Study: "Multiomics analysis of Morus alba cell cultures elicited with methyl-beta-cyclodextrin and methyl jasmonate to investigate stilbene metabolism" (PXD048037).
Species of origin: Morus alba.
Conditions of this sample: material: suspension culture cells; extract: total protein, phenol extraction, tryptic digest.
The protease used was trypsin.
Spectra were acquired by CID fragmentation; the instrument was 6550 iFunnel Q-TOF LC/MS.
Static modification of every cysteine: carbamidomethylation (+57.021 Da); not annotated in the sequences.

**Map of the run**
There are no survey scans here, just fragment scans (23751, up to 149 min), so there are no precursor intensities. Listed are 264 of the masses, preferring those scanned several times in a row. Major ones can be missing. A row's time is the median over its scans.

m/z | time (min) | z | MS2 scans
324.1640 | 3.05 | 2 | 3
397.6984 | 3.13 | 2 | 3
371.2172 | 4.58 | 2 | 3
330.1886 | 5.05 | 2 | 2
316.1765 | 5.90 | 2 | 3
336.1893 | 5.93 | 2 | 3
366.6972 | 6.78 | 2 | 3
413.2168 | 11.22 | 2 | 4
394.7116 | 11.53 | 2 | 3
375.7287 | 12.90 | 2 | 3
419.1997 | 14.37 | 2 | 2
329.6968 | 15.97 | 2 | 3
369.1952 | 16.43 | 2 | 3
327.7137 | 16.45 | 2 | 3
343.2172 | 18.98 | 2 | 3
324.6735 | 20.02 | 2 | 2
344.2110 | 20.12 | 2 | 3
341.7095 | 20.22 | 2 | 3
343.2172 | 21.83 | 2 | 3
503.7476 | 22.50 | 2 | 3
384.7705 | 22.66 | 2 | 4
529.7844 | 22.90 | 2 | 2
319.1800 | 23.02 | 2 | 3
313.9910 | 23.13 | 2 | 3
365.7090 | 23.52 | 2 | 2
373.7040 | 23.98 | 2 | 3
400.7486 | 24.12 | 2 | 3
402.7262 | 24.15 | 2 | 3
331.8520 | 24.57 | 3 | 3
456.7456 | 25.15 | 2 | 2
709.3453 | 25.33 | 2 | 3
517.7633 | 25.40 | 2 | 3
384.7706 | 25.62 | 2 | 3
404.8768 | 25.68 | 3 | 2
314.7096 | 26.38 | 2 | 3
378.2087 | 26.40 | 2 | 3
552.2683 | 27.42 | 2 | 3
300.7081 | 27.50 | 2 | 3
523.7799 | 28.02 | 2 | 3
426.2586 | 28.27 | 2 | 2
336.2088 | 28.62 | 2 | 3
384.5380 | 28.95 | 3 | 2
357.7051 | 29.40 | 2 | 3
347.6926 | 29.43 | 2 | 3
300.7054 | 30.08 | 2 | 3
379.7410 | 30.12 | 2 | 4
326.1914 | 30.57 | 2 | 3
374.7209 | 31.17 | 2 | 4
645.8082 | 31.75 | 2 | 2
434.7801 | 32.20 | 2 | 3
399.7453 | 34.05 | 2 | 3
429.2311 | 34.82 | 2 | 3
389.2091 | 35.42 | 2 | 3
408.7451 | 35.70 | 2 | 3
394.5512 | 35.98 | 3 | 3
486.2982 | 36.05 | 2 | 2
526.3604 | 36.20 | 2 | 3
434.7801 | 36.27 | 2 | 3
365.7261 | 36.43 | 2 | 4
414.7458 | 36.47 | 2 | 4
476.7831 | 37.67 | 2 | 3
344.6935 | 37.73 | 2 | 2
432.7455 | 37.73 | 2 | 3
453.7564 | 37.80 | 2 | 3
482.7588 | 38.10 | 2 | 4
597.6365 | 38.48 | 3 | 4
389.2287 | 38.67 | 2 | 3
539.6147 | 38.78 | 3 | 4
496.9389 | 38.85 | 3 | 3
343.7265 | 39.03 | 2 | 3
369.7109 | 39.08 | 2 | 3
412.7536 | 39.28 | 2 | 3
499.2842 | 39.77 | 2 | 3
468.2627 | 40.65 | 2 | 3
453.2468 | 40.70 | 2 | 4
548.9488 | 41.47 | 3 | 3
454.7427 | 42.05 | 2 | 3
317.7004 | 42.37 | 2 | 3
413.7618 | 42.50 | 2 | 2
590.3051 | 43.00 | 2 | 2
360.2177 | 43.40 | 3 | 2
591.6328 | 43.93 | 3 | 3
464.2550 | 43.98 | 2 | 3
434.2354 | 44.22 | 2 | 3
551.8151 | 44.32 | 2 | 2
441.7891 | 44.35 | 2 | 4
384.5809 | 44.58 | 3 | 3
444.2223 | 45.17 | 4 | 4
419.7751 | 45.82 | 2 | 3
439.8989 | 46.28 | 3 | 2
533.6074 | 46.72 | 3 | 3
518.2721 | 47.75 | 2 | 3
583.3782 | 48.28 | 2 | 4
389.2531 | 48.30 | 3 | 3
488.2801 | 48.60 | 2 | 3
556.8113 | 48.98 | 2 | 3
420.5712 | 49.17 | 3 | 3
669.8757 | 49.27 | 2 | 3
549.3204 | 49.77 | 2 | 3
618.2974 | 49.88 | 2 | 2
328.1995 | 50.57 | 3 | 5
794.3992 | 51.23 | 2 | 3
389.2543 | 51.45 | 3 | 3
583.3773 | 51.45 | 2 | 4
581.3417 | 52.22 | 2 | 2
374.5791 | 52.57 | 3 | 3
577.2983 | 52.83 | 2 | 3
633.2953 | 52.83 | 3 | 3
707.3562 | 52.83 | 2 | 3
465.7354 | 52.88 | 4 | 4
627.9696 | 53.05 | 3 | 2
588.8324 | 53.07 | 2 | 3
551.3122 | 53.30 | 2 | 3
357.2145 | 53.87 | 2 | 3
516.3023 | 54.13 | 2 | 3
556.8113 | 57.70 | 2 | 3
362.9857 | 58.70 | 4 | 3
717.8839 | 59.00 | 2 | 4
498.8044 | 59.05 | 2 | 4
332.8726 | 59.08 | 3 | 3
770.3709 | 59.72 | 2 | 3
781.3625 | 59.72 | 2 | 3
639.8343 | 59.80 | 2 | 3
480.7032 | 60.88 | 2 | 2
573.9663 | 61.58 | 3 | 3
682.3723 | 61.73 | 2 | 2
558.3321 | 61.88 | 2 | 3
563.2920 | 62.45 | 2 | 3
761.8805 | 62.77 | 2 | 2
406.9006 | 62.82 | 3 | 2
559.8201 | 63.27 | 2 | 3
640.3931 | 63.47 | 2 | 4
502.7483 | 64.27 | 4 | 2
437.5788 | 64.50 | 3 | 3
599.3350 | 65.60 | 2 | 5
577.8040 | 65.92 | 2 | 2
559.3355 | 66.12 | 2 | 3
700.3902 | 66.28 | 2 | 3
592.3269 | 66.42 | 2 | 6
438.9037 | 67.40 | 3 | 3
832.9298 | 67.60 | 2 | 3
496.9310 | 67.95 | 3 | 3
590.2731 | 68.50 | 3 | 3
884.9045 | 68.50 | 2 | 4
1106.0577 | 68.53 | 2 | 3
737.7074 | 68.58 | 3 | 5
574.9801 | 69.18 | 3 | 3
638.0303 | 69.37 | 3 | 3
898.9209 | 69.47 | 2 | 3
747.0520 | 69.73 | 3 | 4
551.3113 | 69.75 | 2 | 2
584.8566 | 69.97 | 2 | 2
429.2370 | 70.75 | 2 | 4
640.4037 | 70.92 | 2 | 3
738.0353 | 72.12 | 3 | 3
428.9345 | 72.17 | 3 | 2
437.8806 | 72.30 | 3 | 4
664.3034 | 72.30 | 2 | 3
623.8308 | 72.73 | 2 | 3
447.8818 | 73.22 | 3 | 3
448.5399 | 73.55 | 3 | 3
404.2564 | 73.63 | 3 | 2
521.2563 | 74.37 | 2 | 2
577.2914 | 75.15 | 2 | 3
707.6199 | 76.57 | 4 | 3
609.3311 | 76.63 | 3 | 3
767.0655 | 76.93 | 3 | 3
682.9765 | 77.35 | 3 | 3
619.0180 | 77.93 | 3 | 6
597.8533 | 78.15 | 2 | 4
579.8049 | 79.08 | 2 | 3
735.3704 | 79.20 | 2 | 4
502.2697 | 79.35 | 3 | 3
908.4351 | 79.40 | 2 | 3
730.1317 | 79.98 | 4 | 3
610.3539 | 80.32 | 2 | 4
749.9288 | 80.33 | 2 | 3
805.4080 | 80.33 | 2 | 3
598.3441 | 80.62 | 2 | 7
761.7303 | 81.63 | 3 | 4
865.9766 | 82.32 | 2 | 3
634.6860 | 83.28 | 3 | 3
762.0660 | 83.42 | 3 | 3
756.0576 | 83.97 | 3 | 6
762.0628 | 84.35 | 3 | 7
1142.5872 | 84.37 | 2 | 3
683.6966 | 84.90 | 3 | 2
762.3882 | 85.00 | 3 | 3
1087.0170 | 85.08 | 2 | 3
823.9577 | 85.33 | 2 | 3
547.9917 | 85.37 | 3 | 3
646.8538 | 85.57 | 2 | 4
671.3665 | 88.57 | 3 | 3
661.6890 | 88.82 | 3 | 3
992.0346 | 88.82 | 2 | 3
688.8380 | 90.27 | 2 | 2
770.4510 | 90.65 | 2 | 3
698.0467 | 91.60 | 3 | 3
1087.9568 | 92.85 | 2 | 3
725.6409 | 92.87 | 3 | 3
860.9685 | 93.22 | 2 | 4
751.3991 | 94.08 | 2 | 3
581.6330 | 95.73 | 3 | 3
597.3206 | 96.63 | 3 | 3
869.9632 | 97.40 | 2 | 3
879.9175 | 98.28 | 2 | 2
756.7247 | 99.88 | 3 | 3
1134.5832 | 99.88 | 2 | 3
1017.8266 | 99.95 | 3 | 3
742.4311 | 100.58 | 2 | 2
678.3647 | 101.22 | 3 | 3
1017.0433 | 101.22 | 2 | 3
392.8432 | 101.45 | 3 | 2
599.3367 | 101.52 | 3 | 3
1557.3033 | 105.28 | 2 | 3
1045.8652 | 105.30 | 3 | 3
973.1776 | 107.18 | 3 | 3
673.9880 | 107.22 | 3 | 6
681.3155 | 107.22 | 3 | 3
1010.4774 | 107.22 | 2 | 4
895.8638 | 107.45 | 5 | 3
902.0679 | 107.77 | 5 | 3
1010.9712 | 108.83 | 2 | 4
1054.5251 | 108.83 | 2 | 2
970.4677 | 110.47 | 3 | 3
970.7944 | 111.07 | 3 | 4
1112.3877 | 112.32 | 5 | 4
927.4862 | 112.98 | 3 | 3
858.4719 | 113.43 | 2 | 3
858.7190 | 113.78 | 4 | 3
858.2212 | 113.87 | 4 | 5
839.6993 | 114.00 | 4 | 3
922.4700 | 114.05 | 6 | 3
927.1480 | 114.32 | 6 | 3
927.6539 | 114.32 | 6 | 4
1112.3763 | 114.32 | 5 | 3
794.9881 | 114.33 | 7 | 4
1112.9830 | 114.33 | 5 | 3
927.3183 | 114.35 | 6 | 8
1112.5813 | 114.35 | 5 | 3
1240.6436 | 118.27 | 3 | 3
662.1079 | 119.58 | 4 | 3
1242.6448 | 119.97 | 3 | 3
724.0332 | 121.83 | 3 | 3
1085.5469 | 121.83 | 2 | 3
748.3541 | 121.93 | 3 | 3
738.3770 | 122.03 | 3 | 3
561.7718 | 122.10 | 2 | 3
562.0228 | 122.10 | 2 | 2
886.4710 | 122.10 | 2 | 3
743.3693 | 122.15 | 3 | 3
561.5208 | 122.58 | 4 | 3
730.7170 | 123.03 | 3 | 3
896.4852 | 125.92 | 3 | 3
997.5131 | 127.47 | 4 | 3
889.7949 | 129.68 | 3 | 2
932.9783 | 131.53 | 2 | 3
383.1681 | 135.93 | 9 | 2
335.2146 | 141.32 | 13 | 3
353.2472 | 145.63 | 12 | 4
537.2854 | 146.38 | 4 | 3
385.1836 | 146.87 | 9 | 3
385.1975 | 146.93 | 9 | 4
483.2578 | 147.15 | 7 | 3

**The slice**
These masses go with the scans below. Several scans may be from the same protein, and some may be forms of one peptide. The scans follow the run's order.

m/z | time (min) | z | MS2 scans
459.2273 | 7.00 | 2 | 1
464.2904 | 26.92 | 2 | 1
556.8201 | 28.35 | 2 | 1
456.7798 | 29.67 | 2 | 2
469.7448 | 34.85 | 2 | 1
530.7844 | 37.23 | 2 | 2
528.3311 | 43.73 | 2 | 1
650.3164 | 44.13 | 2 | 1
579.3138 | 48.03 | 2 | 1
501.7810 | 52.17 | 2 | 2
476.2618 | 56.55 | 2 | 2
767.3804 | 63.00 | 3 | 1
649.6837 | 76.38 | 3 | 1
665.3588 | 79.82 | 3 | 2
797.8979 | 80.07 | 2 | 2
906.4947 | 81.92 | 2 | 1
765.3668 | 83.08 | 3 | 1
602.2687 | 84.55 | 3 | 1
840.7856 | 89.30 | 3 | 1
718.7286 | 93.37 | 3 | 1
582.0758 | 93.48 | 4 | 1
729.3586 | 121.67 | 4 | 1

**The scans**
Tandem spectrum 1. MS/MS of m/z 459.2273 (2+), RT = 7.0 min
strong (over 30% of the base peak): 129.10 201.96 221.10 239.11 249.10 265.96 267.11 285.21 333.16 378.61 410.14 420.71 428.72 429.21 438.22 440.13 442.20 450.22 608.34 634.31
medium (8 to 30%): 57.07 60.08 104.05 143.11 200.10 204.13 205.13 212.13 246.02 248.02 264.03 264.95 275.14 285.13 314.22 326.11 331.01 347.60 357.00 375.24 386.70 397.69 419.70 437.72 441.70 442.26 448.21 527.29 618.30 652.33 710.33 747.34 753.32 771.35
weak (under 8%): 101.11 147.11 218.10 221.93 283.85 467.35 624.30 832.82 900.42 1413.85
Interpreted peaks: 204.13 y2, 239.11 a2, 249.10 b2-H2O, 267.11 b2, 375.24 y3, 450.22 precursor-H2O++, 634.31 y5-NH3, 753.32 b6-H2O, 771.35 b6
Likeliest peptide: EHFEK[Carbamyl]GK
Reliability: probable, 85%

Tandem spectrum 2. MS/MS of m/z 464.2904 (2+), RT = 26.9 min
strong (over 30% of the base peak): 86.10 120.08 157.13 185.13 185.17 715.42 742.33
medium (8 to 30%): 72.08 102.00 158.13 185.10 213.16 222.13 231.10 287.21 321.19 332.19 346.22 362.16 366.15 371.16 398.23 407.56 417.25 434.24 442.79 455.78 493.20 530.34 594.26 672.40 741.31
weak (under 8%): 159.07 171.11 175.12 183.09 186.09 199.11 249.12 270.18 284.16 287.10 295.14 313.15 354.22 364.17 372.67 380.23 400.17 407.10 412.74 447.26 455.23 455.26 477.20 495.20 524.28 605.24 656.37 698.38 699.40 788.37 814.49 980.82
Interpreted peaks: 72.08 imm V, 86.10 imm L/I, 175.12 y1, 185.17 a2, 213.16 b2, 270.18 b3, 321.19 y5-NH3++, 346.22 y2, 380.23 b4-H2O, 398.23 b4, 417.25 y3, 455.78 precursor-NH3++, 530.34 y4, 715.42 y6, 814.49 y7
Likeliest peptide: LVGQIAK[Carbamyl]R
Reliability: probable, 90%

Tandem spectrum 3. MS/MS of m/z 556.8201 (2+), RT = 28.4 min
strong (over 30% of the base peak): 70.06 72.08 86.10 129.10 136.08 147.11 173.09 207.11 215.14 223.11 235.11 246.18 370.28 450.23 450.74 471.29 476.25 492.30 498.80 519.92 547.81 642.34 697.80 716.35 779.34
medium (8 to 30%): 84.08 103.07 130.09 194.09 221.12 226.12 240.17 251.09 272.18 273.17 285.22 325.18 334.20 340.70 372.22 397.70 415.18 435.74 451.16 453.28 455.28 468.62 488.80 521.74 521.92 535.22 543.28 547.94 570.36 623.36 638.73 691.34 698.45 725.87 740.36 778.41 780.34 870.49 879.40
Interpreted peaks: 70.06 imm P, 72.08 imm V, 84.08 imm K-NH3, 86.10 imm L/I, 129.10 y1-H2O, 147.11 y1, 215.14 a2, 226.12 internal PGA, 246.18 y2, 415.18 b4, 471.29 y5, 492.30 y10++, 543.28 b5, 547.81 precursor-H2O++, 570.36 y6, 642.34 b6, 698.45 y7, 778.41 b8-H2O, 870.49 y9
Likeliest peptide: ELGDKVPGAVK
Reliability: confident, 99%

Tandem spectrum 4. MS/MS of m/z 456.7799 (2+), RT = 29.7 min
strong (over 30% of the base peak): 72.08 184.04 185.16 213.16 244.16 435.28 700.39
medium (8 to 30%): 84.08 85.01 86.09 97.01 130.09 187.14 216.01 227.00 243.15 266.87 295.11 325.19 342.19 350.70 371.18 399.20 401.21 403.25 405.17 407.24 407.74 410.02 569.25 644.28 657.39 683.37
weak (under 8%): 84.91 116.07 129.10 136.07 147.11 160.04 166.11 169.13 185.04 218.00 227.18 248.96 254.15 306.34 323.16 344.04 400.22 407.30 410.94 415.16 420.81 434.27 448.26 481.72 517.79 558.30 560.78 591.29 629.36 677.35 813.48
Interpreted peaks: 72.08 imm V, 84.08 imm K-NH3, 86.09 imm L/I, 130.09 y1-NH3, 147.11 y1, 185.16 a2, 213.16 b2, 243.15 internal AK[Carbamyl], 244.16 y2, 342.19 y6-NH3++, 350.70 y6++, 407.24 y7++, 448.26 precursor-NH3++, 629.36 y5, 683.37 y6-NH3, 700.39 y6, 813.48 y7
Likeliest peptide: VLAK[Carbamyl]DVPK
Reliability: probable, 90%

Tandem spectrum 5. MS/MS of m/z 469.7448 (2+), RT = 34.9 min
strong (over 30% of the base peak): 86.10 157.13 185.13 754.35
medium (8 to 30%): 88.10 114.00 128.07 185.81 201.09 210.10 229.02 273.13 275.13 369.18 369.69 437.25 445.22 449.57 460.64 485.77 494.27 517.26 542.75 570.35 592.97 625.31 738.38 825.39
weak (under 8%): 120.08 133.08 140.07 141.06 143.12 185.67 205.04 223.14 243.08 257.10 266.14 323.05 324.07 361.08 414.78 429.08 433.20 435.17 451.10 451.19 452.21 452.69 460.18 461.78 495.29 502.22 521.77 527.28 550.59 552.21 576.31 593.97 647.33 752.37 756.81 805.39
Interpreted peaks: 86.10 imm L/I, 157.13 a2, 185.13 b2, 201.09 internal AE, 369.18 y6-NH3++, 437.25 y3, 445.22 b4, 494.27 y4, 502.22 b5, 625.31 y5, 754.35 y6, 825.39 y7
Likeliest peptide: IAEMGYVR
Reliability: confident, 99%

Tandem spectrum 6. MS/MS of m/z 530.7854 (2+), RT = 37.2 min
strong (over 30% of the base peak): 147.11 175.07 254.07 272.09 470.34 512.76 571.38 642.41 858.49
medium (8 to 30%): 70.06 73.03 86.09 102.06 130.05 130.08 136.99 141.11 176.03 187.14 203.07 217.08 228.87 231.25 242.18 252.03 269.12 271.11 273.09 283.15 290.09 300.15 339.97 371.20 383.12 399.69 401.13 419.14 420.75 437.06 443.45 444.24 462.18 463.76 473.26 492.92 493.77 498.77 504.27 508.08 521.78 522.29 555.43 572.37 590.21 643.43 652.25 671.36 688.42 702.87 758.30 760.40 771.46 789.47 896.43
Interpreted peaks: 70.06 imm P, 102.06 imm E, 130.08 y1-NH3, 175.07 a2, 203.07 b2, 217.08 internal SE, 272.09 b3-H2O, 290.09 b3, 401.13 b4-H2O, 419.14 b4, 420.75 y8-H2O++, 470.34 y4, 521.78 precursor-H2O++, 571.38 y5, 642.41 y6, 771.46 y7, 858.49 y8, 896.43 b9-H2O
Likeliest peptide: DSSEATPLLK
Reliability: probable, 90%

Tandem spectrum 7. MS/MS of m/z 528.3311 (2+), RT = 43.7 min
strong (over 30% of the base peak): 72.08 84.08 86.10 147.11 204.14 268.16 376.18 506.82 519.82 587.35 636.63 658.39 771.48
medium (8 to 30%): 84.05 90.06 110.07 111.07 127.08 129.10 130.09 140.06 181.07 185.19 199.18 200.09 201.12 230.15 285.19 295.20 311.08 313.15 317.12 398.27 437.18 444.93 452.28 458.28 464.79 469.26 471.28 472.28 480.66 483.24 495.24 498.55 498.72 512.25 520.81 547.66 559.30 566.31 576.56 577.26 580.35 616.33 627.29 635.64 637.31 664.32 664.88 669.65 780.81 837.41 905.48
Interpreted peaks: 72.08 imm V, 84.05 imm Q-NH3, 84.08 imm K-NH3, 86.10 imm L/I, 129.10 y1-H2O, 130.09 y1-NH3, 147.11 y1, 204.14 y2, 230.15 y5++, 268.16 b2-NH3, 285.19 b2, 398.27 b3, 452.28 b4-NH3, 519.82 precursor-NH3++, 580.35 b5-NH3, 587.35 y6, 658.39 y7, 771.48 y8
Likeliest peptide: LK[Carbamyl]IAQGVVGK
Reliability: probable, 85%
Runners-up: [Carbamyl]-LKIAQGVVGK [unlikely, 5%]
These differ only in where the modification sits.

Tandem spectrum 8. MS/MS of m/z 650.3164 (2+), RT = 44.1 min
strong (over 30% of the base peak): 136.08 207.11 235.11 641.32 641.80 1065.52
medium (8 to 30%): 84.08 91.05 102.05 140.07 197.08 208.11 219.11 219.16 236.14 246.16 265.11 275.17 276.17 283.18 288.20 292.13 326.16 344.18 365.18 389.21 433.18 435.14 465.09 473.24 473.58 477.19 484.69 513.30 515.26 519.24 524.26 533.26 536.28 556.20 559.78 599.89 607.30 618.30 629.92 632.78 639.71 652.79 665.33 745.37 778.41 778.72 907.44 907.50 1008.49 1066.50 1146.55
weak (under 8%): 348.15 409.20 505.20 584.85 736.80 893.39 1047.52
Interpreted peaks: 84.08 imm K-NH3, 102.05 imm E, 136.08 imm Y, 207.11 a2, 235.11 b2, 275.17 y3, 292.13 b3, 344.18 internal TEL, 389.21 y4, 519.24 internal ELEF, 524.26 y10-H2O++, 533.26 y10++, 536.28 y5, 559.78 y11-H2O++, 641.32 precursor-H2O++, 641.80 precursor-NH3++, 665.33 y6, 778.41 y7, 907.44 y8, 1008.49 y9, 1047.52 y10-H2O, 1065.52 y10
Likeliest peptide: YAGTELEFNGAK
Reliability: confident, 99%

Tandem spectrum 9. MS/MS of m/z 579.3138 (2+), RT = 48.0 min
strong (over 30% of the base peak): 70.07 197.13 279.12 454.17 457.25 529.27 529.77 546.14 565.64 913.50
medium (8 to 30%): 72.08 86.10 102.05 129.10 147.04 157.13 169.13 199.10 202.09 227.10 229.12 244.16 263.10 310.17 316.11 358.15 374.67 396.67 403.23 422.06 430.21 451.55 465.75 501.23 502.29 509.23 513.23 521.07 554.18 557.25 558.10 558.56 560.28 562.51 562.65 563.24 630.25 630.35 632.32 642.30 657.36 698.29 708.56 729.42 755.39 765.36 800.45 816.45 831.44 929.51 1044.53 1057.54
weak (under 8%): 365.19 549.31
Interpreted peaks: 72.08 imm V, 86.10 imm L/I, 102.05 imm E, 229.12 b2, 358.15 b3, 403.23 y3, 502.29 y4, 630.35 y5, 729.42 y6, 755.39 b7, 800.45 y7, 929.51 y8, 1044.53 y9
Likeliest peptide: LDEAVQVLDR
Reliability: probable, 90%

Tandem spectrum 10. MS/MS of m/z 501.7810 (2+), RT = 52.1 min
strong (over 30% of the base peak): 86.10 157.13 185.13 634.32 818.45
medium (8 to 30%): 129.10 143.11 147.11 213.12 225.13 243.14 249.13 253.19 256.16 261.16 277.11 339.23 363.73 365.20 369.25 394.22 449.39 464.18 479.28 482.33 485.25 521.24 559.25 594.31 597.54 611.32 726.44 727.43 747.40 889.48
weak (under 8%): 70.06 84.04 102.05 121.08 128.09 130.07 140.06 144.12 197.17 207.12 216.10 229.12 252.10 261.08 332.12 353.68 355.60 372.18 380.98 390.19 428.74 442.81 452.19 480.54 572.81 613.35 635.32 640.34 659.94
Interpreted peaks: 86.10 imm L/I, 147.11 y1, 157.13 a2, 185.13 b2, 256.16 b3, 261.16 y2, 365.20 y6-H2O++, 369.25 b4, 372.18 y3-H2O, 390.19 y3, 482.33 b5, 521.24 y4, 634.32 y5, 747.40 y6, 818.45 y7, 889.48 y8
Likeliest peptide: LAALLMENK
Reliability: probable, 90%

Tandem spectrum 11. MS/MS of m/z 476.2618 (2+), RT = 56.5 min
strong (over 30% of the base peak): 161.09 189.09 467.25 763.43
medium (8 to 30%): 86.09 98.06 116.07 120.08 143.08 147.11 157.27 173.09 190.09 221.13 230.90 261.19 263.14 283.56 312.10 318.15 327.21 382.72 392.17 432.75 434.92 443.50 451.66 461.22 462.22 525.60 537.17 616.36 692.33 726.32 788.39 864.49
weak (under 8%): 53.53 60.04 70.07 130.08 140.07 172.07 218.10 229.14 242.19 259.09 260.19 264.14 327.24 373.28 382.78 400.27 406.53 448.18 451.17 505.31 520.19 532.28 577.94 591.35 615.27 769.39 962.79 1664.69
Interpreted peaks: 60.04 imm S, 86.09 imm L/I, 120.08 imm F, 161.09 a2, 189.09 b2, 242.19 y2-H2O, 260.19 y2, 318.15 b3-H2O, 373.28 y3, 432.75 y7++, 467.25 precursor-H2O++, 616.36 y5, 692.33 b6, 763.43 y6, 788.39 b7-NH3, 864.49 y7
Likeliest peptide: STFDQLLK
Reliability: probable, 95%

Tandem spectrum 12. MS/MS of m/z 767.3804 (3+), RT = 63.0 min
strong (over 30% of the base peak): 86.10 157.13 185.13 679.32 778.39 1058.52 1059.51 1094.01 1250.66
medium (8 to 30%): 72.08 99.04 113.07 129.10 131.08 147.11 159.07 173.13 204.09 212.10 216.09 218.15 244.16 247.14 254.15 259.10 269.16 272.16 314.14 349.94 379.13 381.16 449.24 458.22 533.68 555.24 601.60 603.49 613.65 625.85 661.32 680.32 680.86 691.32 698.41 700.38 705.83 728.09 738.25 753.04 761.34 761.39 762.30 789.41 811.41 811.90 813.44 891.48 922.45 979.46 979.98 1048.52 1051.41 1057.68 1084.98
Interpreted peaks: 72.08 imm V, 86.10 imm L/I, 129.10 y1-H2O, 147.11 y1, 157.13 a2, 185.13 b2, 218.15 y2, 244.16 a3, 254.15 b3-H2O, 272.16 b3, 449.24 y5, 458.22 b5, 555.24 b6-H2O, 625.85 y12++, 661.32 y7-H2O, 679.32 y7, 680.86 y13-H2O++, 761.39 precursor-H2O+++, 778.39 y8, 811.41 b15++, 891.48 y9, 979.46 y18++, 1058.52 y20++, 1094.01 y21++, 1250.66 y12
Likeliest peptide: IASADDFDSKPYVLVTESGSAK
Reliability: confident, 99%

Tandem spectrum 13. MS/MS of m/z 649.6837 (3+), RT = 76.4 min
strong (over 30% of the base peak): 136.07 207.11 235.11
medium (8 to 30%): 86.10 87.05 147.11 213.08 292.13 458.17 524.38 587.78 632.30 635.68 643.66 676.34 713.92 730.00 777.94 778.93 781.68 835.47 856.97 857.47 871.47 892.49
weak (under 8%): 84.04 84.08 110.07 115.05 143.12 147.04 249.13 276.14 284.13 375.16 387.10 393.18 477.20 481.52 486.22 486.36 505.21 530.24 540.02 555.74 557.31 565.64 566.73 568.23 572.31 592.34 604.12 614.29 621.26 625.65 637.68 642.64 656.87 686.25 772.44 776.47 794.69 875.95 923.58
Interpreted peaks: 84.04 imm E-H2O, 86.10 imm L/I, 87.05 imm N, 136.07 imm Y, 147.11 y1, 207.11 a2, 235.11 b2, 292.13 b3, 393.18 b4, 486.36 y4, 656.87 y11++, 777.94 y13++, 856.97 y15++, 857.47 y15++ isotope, 892.49 y16++
Likeliest peptide: YAGTELEFNGAK[Carbamyl]HLILK
Reliability: unlikely, 25%
Runners-up: YAGTELEFNGAKHLILK[Carbamyl] [unlikely, 5%]
These differ only in where the modification sits.

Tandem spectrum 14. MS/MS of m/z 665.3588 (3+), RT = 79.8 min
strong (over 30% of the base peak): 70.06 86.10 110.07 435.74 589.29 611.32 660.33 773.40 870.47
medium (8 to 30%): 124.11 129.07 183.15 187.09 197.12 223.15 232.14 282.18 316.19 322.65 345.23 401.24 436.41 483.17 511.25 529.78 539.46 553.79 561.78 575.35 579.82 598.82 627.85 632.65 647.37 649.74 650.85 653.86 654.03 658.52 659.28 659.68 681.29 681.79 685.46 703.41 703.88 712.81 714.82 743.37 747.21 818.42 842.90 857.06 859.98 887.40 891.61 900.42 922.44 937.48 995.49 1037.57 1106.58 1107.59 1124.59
Interpreted peaks: 70.06 imm P, 86.10 imm L/I, 110.07 imm H, 232.14 y2, 282.18 internal PIA, 345.23 y3, 401.24 b4, 435.74 y8++, 529.78 y10++, 553.79 b11-H2O++, 589.29 y5, 611.32 b12++, 659.68 precursor-NH3+++, 660.33 y6, 773.40 y7, 870.47 y8, 1037.57 b10, 1106.58 b11-H2O, 1124.59 b11
Likeliest peptide: SSLLLHIDGTSPIAEDIGR
Reliability: confident, 99%

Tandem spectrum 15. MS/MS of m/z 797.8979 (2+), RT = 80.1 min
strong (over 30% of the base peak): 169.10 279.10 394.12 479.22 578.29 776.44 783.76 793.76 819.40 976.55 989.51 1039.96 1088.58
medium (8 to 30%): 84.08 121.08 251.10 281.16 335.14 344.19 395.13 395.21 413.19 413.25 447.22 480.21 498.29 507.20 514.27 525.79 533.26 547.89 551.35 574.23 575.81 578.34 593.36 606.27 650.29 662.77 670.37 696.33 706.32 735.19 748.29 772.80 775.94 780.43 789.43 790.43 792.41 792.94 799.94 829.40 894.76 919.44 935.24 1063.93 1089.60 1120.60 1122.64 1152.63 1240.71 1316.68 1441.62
Interpreted peaks: 84.08 imm K-NH3, 251.10 a2, 279.10 b2, 394.12 b3, 507.20 b4, 606.27 b5, 706.32 y6, 819.40 y7, 989.51 y9, 1088.58 y10, 1316.68 y12
Likeliest peptide: YDDIVGILETDDVK
Reliability: probable, 90%

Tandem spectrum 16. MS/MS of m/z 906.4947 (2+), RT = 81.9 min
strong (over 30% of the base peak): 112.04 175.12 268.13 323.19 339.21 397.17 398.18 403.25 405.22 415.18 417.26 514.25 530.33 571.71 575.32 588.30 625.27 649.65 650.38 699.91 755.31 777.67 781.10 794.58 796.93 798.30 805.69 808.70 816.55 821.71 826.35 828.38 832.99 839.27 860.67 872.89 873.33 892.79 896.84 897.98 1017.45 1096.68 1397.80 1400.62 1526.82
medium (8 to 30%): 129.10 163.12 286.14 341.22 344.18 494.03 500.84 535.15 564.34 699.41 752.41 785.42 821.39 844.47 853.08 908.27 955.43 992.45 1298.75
Interpreted peaks: 175.12 y1, 268.13 b3-H2O, 286.14 b3, 341.22 internal LIN, 397.17 b4-H2O, 415.18 b4, 417.26 y3, 514.25 b5, 530.33 y4, 699.41 y13++, 755.31 b8-H2O, 897.98 precursor-NH3++, 1096.68 y10, 1298.75 y12, 1397.80 y13, 1526.82 y14
Likeliest peptide: [Acetyl]-AATEVSDGPVLSLINKR
Reliability: probable, 90%

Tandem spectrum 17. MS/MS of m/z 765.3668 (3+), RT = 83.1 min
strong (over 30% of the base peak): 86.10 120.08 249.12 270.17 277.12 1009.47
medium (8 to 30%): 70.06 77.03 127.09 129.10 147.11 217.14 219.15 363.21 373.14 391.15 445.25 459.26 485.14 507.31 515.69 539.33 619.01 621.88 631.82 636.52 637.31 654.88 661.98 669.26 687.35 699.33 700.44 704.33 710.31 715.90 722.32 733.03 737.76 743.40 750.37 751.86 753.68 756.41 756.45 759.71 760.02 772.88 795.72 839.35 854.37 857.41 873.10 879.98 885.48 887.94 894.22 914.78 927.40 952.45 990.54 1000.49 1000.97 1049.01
Interpreted peaks: 86.10 imm L/I, 120.08 imm F, 129.10 y1-H2O, 147.11 y1, 249.12 a2, 277.12 b2, 373.14 internal ENE, 687.35 y11++, 772.88 y13++, 887.94 y15++, 952.45 y16++, 1000.97 y17-NH3++, 1009.47 y17++
Likeliest peptide: FENEETNGTAHFLEHMIFK
Reliability: probable, 90%

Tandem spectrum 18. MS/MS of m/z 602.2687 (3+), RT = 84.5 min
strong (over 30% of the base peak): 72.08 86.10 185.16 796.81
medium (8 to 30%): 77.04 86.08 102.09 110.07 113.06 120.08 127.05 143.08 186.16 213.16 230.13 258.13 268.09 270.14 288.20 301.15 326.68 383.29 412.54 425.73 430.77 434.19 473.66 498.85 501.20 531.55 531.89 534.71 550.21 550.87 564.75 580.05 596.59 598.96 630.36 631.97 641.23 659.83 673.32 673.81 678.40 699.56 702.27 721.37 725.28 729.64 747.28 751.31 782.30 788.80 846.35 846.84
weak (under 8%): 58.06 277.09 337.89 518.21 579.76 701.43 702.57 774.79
Interpreted peaks: no ion series assigned
Likeliest peptide: unknown

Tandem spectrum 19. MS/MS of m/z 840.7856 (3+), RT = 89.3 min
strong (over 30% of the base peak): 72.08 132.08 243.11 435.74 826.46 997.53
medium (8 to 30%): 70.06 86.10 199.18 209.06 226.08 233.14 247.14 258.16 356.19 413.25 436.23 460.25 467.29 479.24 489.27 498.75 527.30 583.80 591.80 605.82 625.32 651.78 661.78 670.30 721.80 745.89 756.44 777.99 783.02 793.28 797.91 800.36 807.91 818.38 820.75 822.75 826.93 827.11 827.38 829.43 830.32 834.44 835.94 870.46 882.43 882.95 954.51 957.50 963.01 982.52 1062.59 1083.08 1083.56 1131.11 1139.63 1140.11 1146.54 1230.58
Interpreted peaks: 70.06 imm P, 86.10 imm L/I, 226.08 b2-NH3, 243.11 b2, 356.19 b3, 413.25 internal QLK[Carbamyl], 435.74 y8++, 460.25 y4, 479.24 y9++, 527.30 b4, 870.46 y8, 957.50 y9, 997.53 y19++, 1083.08 y20++, 1131.11 y21-NH3++, 1139.63 y21++, 1230.58 y12
Likeliest peptide: NQLK[Carbamyl]SSLLLHIDGTSPIAEDIGR
Reliability: possible, 40%

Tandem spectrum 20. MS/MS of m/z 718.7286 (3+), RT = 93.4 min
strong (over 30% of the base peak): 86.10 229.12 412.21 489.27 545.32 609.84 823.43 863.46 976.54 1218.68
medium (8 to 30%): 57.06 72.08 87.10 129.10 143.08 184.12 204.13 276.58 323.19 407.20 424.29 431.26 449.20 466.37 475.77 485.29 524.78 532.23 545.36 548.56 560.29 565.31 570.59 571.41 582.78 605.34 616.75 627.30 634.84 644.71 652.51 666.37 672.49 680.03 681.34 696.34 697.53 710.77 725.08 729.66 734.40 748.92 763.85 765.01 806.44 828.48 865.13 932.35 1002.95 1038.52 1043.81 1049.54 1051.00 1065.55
Interpreted peaks: 72.08 imm V, 86.10 imm L/I, 129.10 y1-H2O, 229.12 b2, 323.19 b6-H2O++, 412.21 y7++, 545.32 b10++, 609.84 b11++, 627.30 y5, 666.37 b12++, 823.43 y7, 863.46 b8, 976.54 b9, 1065.55 y9, 1218.68 b11
Likeliest peptide: VEIAHIAELIELPVDHVEK
Reliability: probable, 90%

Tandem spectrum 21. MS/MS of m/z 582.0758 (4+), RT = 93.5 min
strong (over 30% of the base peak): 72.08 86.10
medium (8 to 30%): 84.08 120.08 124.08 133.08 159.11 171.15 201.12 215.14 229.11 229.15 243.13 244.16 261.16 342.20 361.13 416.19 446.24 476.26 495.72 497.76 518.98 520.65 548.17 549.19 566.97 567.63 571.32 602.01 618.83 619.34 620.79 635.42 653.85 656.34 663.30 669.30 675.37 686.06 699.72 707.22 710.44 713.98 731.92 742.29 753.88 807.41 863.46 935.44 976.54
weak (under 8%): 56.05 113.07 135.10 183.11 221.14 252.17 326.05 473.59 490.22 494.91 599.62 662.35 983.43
Interpreted peaks: no ion series assigned
Likeliest peptide: unassigned

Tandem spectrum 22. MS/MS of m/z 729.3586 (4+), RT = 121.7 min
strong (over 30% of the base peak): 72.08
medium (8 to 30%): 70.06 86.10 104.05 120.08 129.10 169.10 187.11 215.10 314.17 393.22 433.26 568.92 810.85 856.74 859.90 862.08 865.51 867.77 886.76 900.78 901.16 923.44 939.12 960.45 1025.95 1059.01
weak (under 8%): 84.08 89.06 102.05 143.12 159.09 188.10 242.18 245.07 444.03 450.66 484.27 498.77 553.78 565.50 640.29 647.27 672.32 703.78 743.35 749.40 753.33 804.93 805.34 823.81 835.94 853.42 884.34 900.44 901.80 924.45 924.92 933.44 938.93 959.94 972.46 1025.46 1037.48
Interpreted peaks: 70.06 imm P, 72.08 imm V, 84.08 imm K-NH3, 86.10 imm L/I, 102.05 imm E, 104.05 imm M, 120.08 imm F, 159.09 imm W, 187.11 a2, 215.10 b2, 245.07 internal DE, 314.17 b3, 433.26 y7++, 859.90 b15++, 865.51 y7, 867.77 y22+++, 900.78 y23+++, 924.92 y15++, 939.12 y24+++, 959.94 b17++, 960.45 y16++, 1025.46 b18++
Likeliest peptide: VDVDELKPVAAEWEVEAMPTFLFLK with a calcium ion in place of two protons (+37.947 Da) (unlocalised)
Reliability: possible, 40%

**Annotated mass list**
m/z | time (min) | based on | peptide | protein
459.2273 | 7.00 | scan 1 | EHFEK[Carbamyl]GK | Thioredoxin H-type 1 (W9S3Z3)
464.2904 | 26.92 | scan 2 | LVGQIAK[Carbamyl]R | Stromal 70 kDa heat shock-related protein (W9R0D5)
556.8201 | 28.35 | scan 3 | ELGDKVPGAVK | Stromal 70 kDa heat shock-related protein (W9R0D5)
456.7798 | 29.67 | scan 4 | VLAK[Carbamyl]DVPK | mitochondrial processing peptidase (W9QID6)
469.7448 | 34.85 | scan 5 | IAEMGYVR | DNA sliding clamp PCNA (W9RPL7)
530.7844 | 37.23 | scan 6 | DSSEATPLLK | Mitochondrial pyruvate carrier (W9R8X9)
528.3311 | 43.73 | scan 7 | LK[Carbamyl]IAQGVVGK (site uncertain) | Inosine-5'-monophosphate dehydrogenase (W9RD41)
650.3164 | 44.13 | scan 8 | YAGTELEFNGAK | 20 kDa chaperonin, chloroplastic (W9R4V1)
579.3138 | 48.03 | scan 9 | LDEAVQVLDR | Uncharacterized protein (W9RSV6)
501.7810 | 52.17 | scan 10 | LAALLMENK | 26S proteasome non-ATPase regulatory subunit 11 (W9SB87)
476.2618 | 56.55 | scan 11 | STFDQLLK | Endochitinase 1 (W9RKW6)
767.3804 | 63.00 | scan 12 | IASADDFDSKPYVLVTESGSAK | Inosine-5'-monophosphate dehydrogenase (W9RD41)
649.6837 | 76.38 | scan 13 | YAGTELEFNGAK[Carbamyl]HLILK (only a guess) | 20 kDa chaperonin, chloroplastic (W9R4V1), if the peptide is right
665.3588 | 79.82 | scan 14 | SSLLLHIDGTSPIAEDIGR | mitochondrial processing peptidase (W9QID6)
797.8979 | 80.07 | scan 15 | YDDIVGILETDDVK | 20 kDa chaperonin, chloroplastic (W9R4V1)
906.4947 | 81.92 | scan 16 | [Acetyl]-AATEVSDGPVLSLINKR | Glycine-rich protein (W9R1K2)
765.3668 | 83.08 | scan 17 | FENEETNGTAHFLEHMIFK | mitochondrial processing peptidase (W9QID6)
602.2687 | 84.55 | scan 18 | not assigned | -
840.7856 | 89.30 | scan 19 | NQLK[Carbamyl]SSLLLHIDGTSPIAEDIGR (only a guess) | mitochondrial processing peptidase (W9QID6), if the peptide is right
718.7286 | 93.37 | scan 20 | VEIAHIAELIELPVDHVEK | 26S proteasome non-ATPase regulatory subunit 11 (W9SB87)
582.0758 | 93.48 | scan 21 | not assigned | -
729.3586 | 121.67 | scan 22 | VDVDELKPVAAEWEVEAMPTFLFLK plus a calcium ion in place of two protons (+37.947 Da), site not determined (only a guess) | Thioredoxin H-type 1 (W9S3Z3), if the peptide is right

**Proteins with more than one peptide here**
- Scans 2 and 3: 2 peptides of Stromal 70 kDa heat shock-related protein (L484_002330, W9R0D5, Morus notabilis). These scans cover residues 114-121 and 612-622 of its 707 residues.
- Scans 4, 14 and 17: 3 peptides of mitochondrial processing peptidase (L484_021009, W9QID6, Morus notabilis). These scans cover residues 134-152, 188-195 and 451-469 of its 534 residues. Scan 19 may belong here too.
- Scans 7 and 12: 2 peptides of Inosine-5'-monophosphate dehydrogenase (L484_019247, W9RD41, Morus notabilis). These scans cover residues 120-141 and 423-432 of its 500 residues.
- Scans 8 and 15: 2 peptides of 20 kDa chaperonin, chloroplastic (L484_004086, W9R4V1, Morus notabilis). These scans cover residues 130-141 and 147-160 of its 255 residues. Scan 13 may belong here too.
- Scans 10 and 20: 2 peptides of 26S proteasome non-ATPase regulatory subunit 11 (L484_020511, W9SB87, Morus notabilis). These scans cover residues 136-144 and 347-365 of its 425 residues.